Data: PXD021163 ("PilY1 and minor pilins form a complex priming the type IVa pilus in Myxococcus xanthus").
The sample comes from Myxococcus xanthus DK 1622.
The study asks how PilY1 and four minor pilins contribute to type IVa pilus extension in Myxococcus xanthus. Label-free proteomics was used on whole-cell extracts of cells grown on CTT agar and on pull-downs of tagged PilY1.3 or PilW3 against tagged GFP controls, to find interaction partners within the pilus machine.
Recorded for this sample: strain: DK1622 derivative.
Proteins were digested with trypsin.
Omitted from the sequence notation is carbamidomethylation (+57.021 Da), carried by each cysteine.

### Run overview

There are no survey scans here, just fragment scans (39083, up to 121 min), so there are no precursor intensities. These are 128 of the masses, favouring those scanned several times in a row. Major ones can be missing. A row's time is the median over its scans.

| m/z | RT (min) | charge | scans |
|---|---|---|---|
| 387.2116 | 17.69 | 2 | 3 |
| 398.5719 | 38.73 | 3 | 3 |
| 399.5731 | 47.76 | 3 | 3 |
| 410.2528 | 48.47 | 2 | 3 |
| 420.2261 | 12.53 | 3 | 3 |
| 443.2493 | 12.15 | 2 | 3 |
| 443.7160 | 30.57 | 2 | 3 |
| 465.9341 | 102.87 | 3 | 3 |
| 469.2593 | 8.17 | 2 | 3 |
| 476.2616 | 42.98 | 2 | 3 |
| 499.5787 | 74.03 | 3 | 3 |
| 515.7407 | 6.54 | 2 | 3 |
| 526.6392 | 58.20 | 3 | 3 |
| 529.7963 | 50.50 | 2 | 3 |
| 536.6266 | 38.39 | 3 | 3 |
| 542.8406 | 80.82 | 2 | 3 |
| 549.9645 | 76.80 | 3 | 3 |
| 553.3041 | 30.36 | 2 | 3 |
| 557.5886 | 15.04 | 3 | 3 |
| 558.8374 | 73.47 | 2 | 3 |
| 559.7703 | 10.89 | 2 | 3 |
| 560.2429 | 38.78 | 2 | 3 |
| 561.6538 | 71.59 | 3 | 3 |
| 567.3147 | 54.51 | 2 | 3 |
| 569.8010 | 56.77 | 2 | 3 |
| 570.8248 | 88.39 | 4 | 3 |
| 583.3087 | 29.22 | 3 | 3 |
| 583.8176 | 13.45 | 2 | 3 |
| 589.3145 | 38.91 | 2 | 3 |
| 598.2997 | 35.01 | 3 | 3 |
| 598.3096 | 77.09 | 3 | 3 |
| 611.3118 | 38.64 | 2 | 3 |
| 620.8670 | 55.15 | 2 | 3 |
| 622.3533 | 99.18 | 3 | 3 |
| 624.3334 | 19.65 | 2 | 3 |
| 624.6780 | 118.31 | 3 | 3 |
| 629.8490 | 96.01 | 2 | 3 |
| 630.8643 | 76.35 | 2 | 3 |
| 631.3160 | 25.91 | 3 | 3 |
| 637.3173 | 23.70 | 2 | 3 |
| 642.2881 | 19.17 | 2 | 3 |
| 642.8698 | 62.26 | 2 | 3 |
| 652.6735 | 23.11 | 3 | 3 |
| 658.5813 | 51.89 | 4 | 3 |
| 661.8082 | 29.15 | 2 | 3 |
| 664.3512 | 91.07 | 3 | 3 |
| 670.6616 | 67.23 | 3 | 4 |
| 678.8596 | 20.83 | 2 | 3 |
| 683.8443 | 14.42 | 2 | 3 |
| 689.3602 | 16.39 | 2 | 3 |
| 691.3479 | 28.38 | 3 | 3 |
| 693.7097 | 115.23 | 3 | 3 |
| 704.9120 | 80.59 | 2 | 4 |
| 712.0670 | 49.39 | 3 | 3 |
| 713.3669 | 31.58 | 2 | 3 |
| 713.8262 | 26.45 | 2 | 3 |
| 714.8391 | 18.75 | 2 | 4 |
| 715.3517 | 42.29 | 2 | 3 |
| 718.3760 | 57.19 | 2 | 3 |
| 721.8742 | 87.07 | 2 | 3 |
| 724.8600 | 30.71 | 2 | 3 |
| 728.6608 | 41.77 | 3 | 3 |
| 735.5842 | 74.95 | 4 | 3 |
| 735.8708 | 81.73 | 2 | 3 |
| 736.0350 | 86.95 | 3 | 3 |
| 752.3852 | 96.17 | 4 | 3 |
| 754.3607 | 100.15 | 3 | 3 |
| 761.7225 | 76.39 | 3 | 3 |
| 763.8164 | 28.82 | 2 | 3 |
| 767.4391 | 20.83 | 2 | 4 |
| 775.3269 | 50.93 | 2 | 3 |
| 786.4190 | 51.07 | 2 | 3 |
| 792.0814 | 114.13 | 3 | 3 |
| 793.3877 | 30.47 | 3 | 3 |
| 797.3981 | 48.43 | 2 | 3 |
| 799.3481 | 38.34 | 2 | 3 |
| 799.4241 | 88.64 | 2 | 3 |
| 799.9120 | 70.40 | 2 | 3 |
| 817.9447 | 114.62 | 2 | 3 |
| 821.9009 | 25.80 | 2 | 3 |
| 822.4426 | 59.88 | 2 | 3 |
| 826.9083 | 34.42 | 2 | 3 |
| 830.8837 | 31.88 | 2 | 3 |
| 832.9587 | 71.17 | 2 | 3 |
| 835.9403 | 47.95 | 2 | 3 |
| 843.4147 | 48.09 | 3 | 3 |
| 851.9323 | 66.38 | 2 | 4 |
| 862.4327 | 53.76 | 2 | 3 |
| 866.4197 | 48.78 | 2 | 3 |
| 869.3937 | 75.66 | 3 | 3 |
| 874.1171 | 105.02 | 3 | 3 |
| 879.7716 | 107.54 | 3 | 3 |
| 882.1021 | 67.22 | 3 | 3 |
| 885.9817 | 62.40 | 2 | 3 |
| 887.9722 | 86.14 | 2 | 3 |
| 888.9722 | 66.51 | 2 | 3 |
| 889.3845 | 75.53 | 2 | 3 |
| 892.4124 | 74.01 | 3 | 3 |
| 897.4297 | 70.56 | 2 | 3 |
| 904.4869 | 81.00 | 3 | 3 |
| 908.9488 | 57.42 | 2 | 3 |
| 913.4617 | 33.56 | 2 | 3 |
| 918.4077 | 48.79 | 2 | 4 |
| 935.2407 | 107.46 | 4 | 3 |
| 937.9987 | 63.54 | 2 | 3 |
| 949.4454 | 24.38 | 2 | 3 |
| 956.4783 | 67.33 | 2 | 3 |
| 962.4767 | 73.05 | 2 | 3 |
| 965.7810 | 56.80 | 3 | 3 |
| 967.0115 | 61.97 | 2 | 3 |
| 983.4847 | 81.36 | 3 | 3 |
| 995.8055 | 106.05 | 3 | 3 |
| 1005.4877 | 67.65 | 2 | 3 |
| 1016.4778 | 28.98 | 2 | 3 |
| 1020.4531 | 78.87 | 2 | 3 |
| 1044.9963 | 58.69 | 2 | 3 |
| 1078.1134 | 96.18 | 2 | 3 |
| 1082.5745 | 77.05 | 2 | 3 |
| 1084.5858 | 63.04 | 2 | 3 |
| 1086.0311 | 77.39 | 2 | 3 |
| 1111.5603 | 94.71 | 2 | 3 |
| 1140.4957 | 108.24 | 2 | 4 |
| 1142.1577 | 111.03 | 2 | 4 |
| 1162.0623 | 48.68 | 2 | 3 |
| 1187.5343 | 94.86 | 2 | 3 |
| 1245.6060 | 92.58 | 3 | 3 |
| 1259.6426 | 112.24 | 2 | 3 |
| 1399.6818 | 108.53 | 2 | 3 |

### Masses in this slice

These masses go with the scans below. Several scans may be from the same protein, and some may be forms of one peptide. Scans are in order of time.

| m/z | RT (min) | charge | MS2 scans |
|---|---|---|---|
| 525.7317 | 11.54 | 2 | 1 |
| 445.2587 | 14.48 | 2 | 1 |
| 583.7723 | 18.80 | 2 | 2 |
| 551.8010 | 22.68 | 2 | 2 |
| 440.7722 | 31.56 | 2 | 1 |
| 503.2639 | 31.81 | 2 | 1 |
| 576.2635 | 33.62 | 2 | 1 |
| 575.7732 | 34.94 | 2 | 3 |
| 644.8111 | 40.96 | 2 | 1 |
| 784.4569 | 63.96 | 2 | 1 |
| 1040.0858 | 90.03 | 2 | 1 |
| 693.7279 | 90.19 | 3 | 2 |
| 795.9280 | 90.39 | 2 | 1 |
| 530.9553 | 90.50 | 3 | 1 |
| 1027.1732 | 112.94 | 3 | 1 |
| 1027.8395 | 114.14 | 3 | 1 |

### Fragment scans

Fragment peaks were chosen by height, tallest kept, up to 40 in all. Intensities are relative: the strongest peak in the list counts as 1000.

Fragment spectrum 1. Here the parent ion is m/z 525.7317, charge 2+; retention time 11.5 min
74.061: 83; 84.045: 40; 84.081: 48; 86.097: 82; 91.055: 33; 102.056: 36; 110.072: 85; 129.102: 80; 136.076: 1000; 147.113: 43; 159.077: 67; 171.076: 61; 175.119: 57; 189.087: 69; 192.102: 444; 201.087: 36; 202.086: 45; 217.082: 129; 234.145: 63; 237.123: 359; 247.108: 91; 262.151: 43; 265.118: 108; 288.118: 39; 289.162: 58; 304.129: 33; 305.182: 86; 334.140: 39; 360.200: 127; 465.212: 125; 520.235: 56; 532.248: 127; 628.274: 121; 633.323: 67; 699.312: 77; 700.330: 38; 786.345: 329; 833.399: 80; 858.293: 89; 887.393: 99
Hits: {"YTSAYCASK": "near certain"}
From: NAD-dependent epimerase/dehydratase family protein (MXAN_1416, Q1DCF0)
Matched peaks:
immonium Y	136.076
a2	237.123
y7	786.345
y4	465.212
y5	628.274
b2	265.118
y8	887.393
b2-18	247.108
y3	305.182
immonium T	74.061
y1-18	129.102
y6	699.312
int. TS	189.087
int. SA	159.077
y2	234.145
int. TS-18	171.076
immonium K-17	84.081
y1	147.113
b3-18	334.140

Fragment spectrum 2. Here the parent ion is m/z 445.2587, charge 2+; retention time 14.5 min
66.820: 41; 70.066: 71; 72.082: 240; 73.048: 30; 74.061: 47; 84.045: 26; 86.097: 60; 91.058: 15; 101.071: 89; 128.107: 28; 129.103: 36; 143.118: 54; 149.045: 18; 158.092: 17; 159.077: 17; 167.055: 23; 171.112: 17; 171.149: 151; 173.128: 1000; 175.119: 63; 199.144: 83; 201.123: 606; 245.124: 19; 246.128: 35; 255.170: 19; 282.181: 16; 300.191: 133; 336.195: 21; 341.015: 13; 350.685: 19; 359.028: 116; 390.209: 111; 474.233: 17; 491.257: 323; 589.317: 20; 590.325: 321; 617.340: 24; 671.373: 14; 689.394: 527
Hits: {"TVVVTGASR": "near certain"}
From: NAD-dependent epimerase/dehydratase family protein (MXAN_1416, Q1DCF0)
Matched peaks:
a2	173.128
b2	201.123
y7	689.394
y5	491.257
y6	590.325
immonium V	72.082
int. VV-28	171.149
b3	300.191
y4	390.209
int. VV	199.144
y1	175.119
a1	74.061
y7-18(2+)	336.195
y2-17	245.124
y5-17	474.233
int. TG	159.077
y1-17	158.092
b3-18	282.181

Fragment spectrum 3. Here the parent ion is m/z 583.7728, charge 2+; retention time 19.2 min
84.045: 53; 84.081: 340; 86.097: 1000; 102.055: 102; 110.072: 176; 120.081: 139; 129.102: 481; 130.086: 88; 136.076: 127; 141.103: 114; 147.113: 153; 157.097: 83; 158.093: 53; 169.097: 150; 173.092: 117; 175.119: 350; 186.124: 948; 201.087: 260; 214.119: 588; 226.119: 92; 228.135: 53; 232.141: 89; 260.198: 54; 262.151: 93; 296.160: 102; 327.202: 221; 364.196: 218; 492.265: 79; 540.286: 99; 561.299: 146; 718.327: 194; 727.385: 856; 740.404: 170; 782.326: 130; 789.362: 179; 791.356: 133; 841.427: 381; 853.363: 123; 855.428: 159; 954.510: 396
Hits: {"EALASM[+15.9949]NAMGR": "likely", "EALASMNAM[+15.9949]GR": "long shot"}
The site of the modification is ambiguous.
From: NAD-dependent epimerase/dehydratase family protein (MXAN_1416, Q1DCF0)
Matched peaks (best match):
immonium L/I	86.097
y1	175.119
b2	201.087
y7-64	718.327
y7	782.326
y8	853.363
a2	173.092
a1	102.055
b3-18	296.160
y2	232.141
y1-17	158.093
immonium E-18	84.045

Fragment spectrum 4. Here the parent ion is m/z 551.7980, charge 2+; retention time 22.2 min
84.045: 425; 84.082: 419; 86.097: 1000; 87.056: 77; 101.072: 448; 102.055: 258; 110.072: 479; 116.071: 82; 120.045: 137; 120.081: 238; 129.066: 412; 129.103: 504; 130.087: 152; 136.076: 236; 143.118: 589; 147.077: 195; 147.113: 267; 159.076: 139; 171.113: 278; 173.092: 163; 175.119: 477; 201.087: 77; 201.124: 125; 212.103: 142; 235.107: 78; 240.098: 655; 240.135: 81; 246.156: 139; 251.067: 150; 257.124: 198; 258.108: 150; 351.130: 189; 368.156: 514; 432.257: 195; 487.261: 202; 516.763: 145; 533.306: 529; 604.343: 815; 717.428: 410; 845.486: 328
Hits: {"EQQLATSGIR": "near certain"}
From: Cation efflux system protein czcB (MXAN_3672, Q1D664)
Matched peaks:
immonium L/I	86.097
y6	604.343
b2-18	240.098
int. GI-28	143.118
y5	533.306
b3-18	368.156
y1	175.119
immonium Q	101.072
immonium E-18	84.045
y7	717.428
y8	845.486
int. GI	171.113
a1	102.055
int. QQ	257.124
y4	432.257
int. AT	173.092
b2	258.108

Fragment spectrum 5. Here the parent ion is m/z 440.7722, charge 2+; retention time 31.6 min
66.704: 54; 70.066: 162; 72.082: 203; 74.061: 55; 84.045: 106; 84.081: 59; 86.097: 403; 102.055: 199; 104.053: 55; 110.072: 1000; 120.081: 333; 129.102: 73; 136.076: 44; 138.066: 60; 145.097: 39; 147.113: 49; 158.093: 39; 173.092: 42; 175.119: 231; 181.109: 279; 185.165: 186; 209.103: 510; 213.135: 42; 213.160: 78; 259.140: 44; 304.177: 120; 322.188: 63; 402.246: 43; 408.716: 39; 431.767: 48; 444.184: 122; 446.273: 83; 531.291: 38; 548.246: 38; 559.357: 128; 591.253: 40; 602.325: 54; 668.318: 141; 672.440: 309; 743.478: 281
Hits: {"HALLGLTR": "near certain"}
From: NAD-dependent epimerase/dehydratase family protein (MXAN_1416, Q1DCF0)
Matched peaks:
immonium H	110.072
b2	209.103
immonium L/I	86.097
y6	672.440
y7	743.478
a2	181.109
y1	175.119
y5	559.357
b3-18	304.177
y4	446.273
b3	322.188
immonium T	74.061
precursor-18(2+)	431.767
y2-17	259.140
y1-17	158.093

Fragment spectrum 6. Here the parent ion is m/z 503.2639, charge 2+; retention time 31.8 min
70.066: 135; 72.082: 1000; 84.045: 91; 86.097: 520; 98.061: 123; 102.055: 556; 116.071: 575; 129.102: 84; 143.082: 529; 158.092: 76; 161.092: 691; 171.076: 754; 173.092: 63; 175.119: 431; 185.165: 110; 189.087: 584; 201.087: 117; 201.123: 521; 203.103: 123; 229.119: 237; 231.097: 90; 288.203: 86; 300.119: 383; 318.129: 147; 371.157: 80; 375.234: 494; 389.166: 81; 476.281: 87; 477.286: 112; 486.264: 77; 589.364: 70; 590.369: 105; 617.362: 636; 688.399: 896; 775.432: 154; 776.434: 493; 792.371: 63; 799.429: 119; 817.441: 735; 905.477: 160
Hits: {"STEALESLR": "near certain"}
From: NAD-dependent epimerase/dehydratase family protein (MXAN_1416, Q1DCF0)
Matched peaks:
y6	688.399
b2-18	171.076
y7	817.441
a2	161.092
y5	617.362
b2	189.087
immonium E	102.055
int. SL	201.123
immonium L/I	86.097
y3	375.234
y1	175.119
b3-18	300.119
b3	318.129
int. TE-28	203.103
y7-18	799.429
int. EA	201.087
immonium E-18	84.045
int. TE	231.097
y2	288.203
b4	389.166
b4-18	371.157
y4-18	486.264
y1-17	158.092
int. EA-28	173.092

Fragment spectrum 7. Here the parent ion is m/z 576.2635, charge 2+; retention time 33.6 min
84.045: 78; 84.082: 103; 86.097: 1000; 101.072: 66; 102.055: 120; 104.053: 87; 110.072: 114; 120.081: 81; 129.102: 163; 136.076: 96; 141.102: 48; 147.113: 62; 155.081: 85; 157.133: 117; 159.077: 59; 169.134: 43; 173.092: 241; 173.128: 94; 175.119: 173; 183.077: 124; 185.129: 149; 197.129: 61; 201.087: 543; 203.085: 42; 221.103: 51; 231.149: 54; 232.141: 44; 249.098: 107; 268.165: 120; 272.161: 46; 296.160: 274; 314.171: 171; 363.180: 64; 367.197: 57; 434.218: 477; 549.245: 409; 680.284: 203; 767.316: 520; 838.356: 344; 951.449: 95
Hits: {"EALASMN[+0.9840]AMGR": "near certain"}
From: NAD-dependent epimerase/dehydratase family protein (MXAN_1416, Q1DCF0)
Matched peaks:
immonium L/I	86.097
b2	201.087
y7	767.316
y4	434.218
y5	549.245
y8	838.356
b3-18	296.160
a2	173.092
y6	680.284
y1	175.119
b3	314.171
int. AL	185.129
b2-18	183.077
a1	102.055
int. AL-28	157.133
y9	951.449
immonium M	104.053
immonium E-18	84.045
y3	363.180
int. AS	159.077
b4-18	367.197
int. LAS	272.161
y2	232.141
int. AM	203.085

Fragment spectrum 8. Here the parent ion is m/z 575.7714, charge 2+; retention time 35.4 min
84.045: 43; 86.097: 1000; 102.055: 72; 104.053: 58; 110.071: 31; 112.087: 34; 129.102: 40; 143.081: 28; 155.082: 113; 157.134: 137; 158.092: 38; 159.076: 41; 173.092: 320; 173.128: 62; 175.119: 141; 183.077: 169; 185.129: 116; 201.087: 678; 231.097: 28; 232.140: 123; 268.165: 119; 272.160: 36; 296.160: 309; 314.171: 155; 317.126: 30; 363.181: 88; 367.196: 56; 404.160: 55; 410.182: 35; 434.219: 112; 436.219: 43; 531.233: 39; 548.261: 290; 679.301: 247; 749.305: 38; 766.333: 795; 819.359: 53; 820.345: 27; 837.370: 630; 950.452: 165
Relative to scan 7, this peptide measures about 0.98 Da lighter. The peaks in common include that scan's b2, b3, y1, y2, y3 and y4. Moved by the same mass: that scan's y5 to 548.261, y6 to 679.301, y7 to 766.333, y8 to 837.370, y9 to 950.452.
Hits: {"EALASMNAMGR": "near certain"}
From: NAD-dependent epimerase/dehydratase family protein (MXAN_1416, Q1DCF0)
Matched peaks:
immonium L/I	86.097
y7	766.333
b2	201.087
y8	837.370
a2	173.092
b3-18	296.160
y5	548.261
y6	679.301
b2-18	183.077
y9	950.452
b3	314.171
y1	175.119
int. AL-28	157.134
y2	232.140
int. AL	185.129
y4	434.219
y3	363.181
a1	102.055
immonium M	104.053
b4-18	367.196
int. ASMN	404.160
y8-18	819.359
immonium E-18	84.045
int. AS	159.076
y5-17	531.233
y7-17	749.305
y1-17	158.092
int. LAS	272.160
y8-18(2+)	410.182
immonium R-17	112.087
int. MNA	317.126
y8-17	820.345

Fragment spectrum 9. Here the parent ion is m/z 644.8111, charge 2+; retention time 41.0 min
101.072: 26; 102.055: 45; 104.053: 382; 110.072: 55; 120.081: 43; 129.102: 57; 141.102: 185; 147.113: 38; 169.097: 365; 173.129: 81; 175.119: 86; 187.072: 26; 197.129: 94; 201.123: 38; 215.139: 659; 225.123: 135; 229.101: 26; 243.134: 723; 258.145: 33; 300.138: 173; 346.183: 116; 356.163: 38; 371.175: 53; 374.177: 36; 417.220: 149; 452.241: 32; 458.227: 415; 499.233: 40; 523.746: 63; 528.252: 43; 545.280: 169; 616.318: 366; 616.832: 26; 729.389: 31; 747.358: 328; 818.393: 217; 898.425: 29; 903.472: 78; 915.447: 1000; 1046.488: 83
Hits: {"ELMPAMAQAGGGR": "near certain"}
From: NAD-dependent epimerase/dehydratase family protein (MXAN_1416, Q1DCF0)
Matched peaks:
y10	915.447
b2	243.134
a2	215.139
y10(2+)	458.227
immonium M	104.053
y7	616.318
int. PA	169.097
y8	747.358
y9	818.393
int. PA-28	141.102
int. MPA	300.138
y6	545.280
y5	417.220
b2-18	225.123
y4	346.183
y1	175.119
y11	1046.488
y11(2+)	523.746
int. PAMA	371.175
a1	102.055
y6-17	528.252
int. PAMAQ	499.233
b3-18	356.163
b3	374.177
y10-17	898.425
int. MP	229.101
immonium Q	101.072

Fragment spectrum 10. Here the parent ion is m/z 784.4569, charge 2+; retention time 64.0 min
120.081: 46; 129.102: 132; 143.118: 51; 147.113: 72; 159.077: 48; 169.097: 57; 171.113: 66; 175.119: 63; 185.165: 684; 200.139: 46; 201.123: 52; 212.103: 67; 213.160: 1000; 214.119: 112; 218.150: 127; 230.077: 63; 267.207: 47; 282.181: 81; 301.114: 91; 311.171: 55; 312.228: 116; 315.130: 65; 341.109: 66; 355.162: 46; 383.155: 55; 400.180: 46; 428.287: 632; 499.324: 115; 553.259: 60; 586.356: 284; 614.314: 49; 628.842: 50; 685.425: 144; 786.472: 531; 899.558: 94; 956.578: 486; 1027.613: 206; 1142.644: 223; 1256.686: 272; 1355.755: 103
Hits: {"VLVNN[+0.9840]AGITVSAPLAK": "very likely"}
From: NAD-dependent epimerase/dehydratase family protein (MXAN_1416, Q1DCF0)
Matched peaks:
b2	213.160
a2	185.165
y4	428.287
y8	786.472
y10	956.578
y6	586.356
y13	1256.686
y12	1142.644
y11	1027.613
y7	685.425
y1-18	129.102
y2	218.150
b3	312.228
y5	499.324
int. VN	214.119
y14	1355.755
y9	899.558
int. NN[+0.9840]A	301.114
int. APL	282.181
y1	147.113
int. GI	171.113
int. NN[+0.9840]	230.077
int. AP	169.097
y2-17	201.123
int. GI-28	143.118
y13(2+)	628.842
int. SA	159.077
y2-18	200.139
int. VNN[+0.9840]A	400.180

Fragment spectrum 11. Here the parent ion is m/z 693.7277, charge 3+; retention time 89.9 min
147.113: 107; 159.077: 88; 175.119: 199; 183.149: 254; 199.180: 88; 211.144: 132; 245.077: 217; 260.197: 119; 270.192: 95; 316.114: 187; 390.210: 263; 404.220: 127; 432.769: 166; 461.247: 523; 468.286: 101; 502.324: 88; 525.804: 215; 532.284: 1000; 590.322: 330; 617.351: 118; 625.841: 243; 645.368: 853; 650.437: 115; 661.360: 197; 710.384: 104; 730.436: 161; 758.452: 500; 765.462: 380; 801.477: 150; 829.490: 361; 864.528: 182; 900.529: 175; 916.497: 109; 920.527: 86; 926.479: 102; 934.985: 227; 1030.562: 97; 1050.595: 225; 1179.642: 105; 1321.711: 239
Hits: {"IRPLAVDVADEAALIAASQR": "very likely"}
From: NAD-dependent epimerase/dehydratase family protein (MXAN_1416, Q1DCF0)
Matched peaks:
y5	532.284
y6	645.368
y4	461.247
y7	758.452
b7	765.462
y8	829.490
b11(2+)	590.322
y3	390.210
int. PL-28	183.149
b12(2+)	625.841
b13	1321.711
b10	1050.595
int. DE	245.077
b10(2+)	525.804
y1	175.119
b13(2+)	661.360
int. ADE	316.114
b8	864.528
y9	900.529
b8(2+)	432.769
int. PL	211.144
b6	650.437
b11	1179.642
b9(2+)	468.286
b2	270.192
int. AS	159.077

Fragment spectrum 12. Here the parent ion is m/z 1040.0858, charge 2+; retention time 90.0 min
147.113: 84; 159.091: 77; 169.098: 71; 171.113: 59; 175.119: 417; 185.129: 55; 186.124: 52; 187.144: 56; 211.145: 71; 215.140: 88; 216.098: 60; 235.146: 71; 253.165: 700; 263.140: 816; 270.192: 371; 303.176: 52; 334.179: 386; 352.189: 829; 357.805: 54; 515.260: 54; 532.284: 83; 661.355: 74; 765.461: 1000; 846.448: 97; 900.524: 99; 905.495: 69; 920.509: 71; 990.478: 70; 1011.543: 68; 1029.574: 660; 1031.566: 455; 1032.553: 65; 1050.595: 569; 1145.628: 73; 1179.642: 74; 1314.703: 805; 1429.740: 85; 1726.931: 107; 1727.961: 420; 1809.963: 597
Same neutral mass as scan 11, in a different charge state and at about the same time. Shared peaks include that scan's b2, b7, b10, b11, b13(2+), y1, y5 and y9.
Hits: {"IRPLAVDVADEAALIAASQR": "very likely"}
From: NAD-dependent epimerase/dehydratase family protein (MXAN_1416, Q1DCF0)
Matched peaks:
b7	765.461
y13	1314.703
b2-17	253.165
y10	1029.574
y18	1809.963
b10	1050.595
precursor-17(2+)	1031.566
y1	175.119
b2	270.192
y9	900.524
y14	1429.740
y5	532.284
b13(2+)	661.355
b11	1179.642
int. PL	211.145
y18(2+)	905.495
y10-18	1011.543
int. SQ	216.098
int. AV	171.113
int. LA	185.129
y5-17	515.260
y2	303.176

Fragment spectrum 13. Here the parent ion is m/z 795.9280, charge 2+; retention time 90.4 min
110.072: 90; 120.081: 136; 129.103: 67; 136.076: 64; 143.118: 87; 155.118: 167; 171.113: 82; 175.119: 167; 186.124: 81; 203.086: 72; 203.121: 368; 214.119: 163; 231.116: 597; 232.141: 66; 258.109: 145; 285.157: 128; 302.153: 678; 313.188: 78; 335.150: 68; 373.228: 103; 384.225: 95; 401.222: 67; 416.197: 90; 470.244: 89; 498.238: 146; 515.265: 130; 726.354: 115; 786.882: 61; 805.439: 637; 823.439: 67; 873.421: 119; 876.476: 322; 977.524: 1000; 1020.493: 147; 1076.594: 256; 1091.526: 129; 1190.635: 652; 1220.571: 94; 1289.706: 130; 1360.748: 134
Hits: {"VMAVNVTAPFLLCR": "near certain"}
From: NAD-dependent epimerase/dehydratase family protein (MXAN_1416, Q1DCF0)
Matched peaks:
y8	977.524
b3	302.153
y10	1190.635
y6	805.439
b2	231.116
a2	203.121
y7	876.476
y9	1076.594
y1	175.119
int. VN	214.119
b5-17	498.238
immonium F	120.081
y12	1360.748
b5	515.265
y11	1289.706
int. AVN	285.157
a4	373.228
int. AVNV	384.225
int. MAVN	416.197
int. AV-28	143.118
int. AV	171.113
int. VN-28	186.124
int. VNV	313.188
int. MA	203.086
y2	335.150
b4	401.222

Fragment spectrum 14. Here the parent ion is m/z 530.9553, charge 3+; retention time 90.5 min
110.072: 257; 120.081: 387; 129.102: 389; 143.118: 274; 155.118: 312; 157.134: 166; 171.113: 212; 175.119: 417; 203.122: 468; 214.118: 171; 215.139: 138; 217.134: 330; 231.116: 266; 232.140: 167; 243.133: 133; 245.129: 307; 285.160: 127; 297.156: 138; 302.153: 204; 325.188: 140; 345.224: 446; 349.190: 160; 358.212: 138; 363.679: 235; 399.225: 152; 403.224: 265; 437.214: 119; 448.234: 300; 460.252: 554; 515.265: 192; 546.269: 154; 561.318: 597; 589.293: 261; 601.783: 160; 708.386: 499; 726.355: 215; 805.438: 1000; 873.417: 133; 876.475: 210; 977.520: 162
Same neutral mass as scan 13, in a different charge state and at about the same time. Recurring here: that scan's b2, b3, b5, y1, y6, y7 and y8.
Hits: {"VMAVNVTAPFLLCR": "near certain"}
From: NAD-dependent epimerase/dehydratase family protein (MXAN_1416, Q1DCF0)
Matched peaks:
y6	805.438
y4	561.318
y5	708.386
a2	203.122
y1	175.119
immonium F	120.081
int. PF-28	217.134
int. PF	245.129
y3	448.234
int. AV-28	143.118
b2	231.116
y6(2+)	403.224
int. AV	171.113
y7	876.475
b3	302.153
b5	515.265
int. VN	214.118
y8	977.520
int. PFL	358.212

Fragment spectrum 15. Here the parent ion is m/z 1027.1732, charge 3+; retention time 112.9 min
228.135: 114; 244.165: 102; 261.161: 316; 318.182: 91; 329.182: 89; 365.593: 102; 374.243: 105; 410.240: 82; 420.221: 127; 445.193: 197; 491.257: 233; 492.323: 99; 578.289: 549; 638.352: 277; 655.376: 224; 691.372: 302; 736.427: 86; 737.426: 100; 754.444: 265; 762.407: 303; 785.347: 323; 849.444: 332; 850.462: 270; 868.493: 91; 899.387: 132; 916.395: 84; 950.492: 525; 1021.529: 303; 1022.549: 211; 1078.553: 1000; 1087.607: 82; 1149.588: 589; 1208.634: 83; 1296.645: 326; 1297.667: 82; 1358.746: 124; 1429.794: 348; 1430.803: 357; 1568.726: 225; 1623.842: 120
Hits: {"QVTVNIVNPGWVETDMFAGATSAISASTGR": "near certain"}
From: NAD-dependent epimerase/dehydratase family protein (MXAN_1416, Q1DCF0)
Matched peaks:
y12	1078.553
y13	1149.588
y6	578.289
y10	950.492
y9	849.444
y14	1296.645
y11	1021.529
y8	762.407
y7	691.372
b6-17	638.352
b7	754.444
y5	491.257
b6	655.376
b10	1022.549
int. VETD	445.193
y4	420.221
b2	228.135
b7-17	737.426
b8	868.493
b3	329.182
b7-18	736.427
b11	1208.634
b4-18	410.240

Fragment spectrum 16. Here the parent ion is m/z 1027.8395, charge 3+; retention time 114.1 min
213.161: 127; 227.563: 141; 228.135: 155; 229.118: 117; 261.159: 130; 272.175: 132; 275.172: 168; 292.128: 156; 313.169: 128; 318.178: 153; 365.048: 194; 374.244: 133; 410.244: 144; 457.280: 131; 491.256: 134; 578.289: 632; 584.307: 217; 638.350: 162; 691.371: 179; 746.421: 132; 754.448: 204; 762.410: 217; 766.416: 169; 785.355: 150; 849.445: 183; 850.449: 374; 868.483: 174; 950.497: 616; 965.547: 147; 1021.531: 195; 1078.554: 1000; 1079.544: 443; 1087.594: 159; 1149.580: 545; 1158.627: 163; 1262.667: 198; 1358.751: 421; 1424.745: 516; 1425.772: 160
Hits: {"QVTVNIVN[+0.9840]PGWVETDMFAGATSAISASTGR as its M+1 isotope": "toss-up", "QVTVNIVNPGWVETDMFAGATSAISASTGR as its M+2 isotope": "long shot", "QVTVN[+0.9840]IVNPGWVETDMFAGATSAISASTGR as its M+1 isotope": "long shot"}
The extra dalton could be deamidation or an isotope peak.
From: NAD-dependent epimerase/dehydratase family protein (MXAN_1416, Q1DCF0)
Matched peaks (best match):
y12	1078.554
y6	578.289
y10	950.497
y13	1149.580
y9 M+1	850.449
y8	762.410
b7	754.448
y11	1021.531
y9	849.445
y7	691.371
b6-17	638.350
b2	228.135
b4-18	410.244
y5	491.256
int. IV	213.161
int. VE	229.118

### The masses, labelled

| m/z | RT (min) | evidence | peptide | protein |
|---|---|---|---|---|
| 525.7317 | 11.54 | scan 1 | YTSAYCASK | NAD-dependent epimerase/dehydratase family protein (Q1DCF0) |
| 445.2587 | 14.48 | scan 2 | TVVVTGASR | NAD-dependent epimerase/dehydratase family protein (Q1DCF0) |
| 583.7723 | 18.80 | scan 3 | EALASM[+15.9949]NAMGR (site uncertain) | NAD-dependent epimerase/dehydratase family protein (Q1DCF0) |
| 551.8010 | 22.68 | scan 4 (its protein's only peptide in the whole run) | EQQLATSGIR | Cation efflux system protein czcB (Q1D664) (rests on one peptide) |
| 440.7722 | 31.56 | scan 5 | HALLGLTR | NAD-dependent epimerase/dehydratase family protein (Q1DCF0) |
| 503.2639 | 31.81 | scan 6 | STEALESLR | NAD-dependent epimerase/dehydratase family protein (Q1DCF0) |
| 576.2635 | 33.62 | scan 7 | EALASMN[+0.9840]AMGR | NAD-dependent epimerase/dehydratase family protein (Q1DCF0) |
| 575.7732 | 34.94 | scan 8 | EALASMNAMGR | NAD-dependent epimerase/dehydratase family protein (Q1DCF0) |
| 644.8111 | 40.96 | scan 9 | ELMPAMAQAGGGR | NAD-dependent epimerase/dehydratase family protein (Q1DCF0) |
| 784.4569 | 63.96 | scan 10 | VLVNN[+0.9840]AGITVSAPLAK | NAD-dependent epimerase/dehydratase family protein (Q1DCF0) |
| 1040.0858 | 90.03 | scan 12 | IRPLAVDVADEAALIAASQR | NAD-dependent epimerase/dehydratase family protein (Q1DCF0) |
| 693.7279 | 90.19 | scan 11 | IRPLAVDVADEAALIAASQR | NAD-dependent epimerase/dehydratase family protein (Q1DCF0) |
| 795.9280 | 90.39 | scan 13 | VMAVNVTAPFLLCR | NAD-dependent epimerase/dehydratase family protein (Q1DCF0) |
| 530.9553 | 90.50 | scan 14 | VMAVNVTAPFLLCR | NAD-dependent epimerase/dehydratase family protein (Q1DCF0) |
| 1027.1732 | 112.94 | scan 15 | QVTVNIVNPGWVETDMFAGATSAISASTGR | NAD-dependent epimerase/dehydratase family protein (Q1DCF0) |
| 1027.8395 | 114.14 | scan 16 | QVTVNIVN[+0.9840]PGWVETDMFAGATSAISASTGR as its M+1 isotope (uncertain) | NAD-dependent epimerase/dehydratase family protein (Q1DCF0) |

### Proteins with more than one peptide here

- Scans 1, 2, 3, 5, 6, 7, 8, 9, 10, 11, 12, 13, 14, 15 and 16: 10 peptides of NAD-dependent epimerase/dehydratase family protein (MXAN_1416, Q1DCF0). These scans cover residues 7-15, 38-46, 53-72, 81-96, 105-131, 146-162, 172-201 and 208-218 of its 253 residues.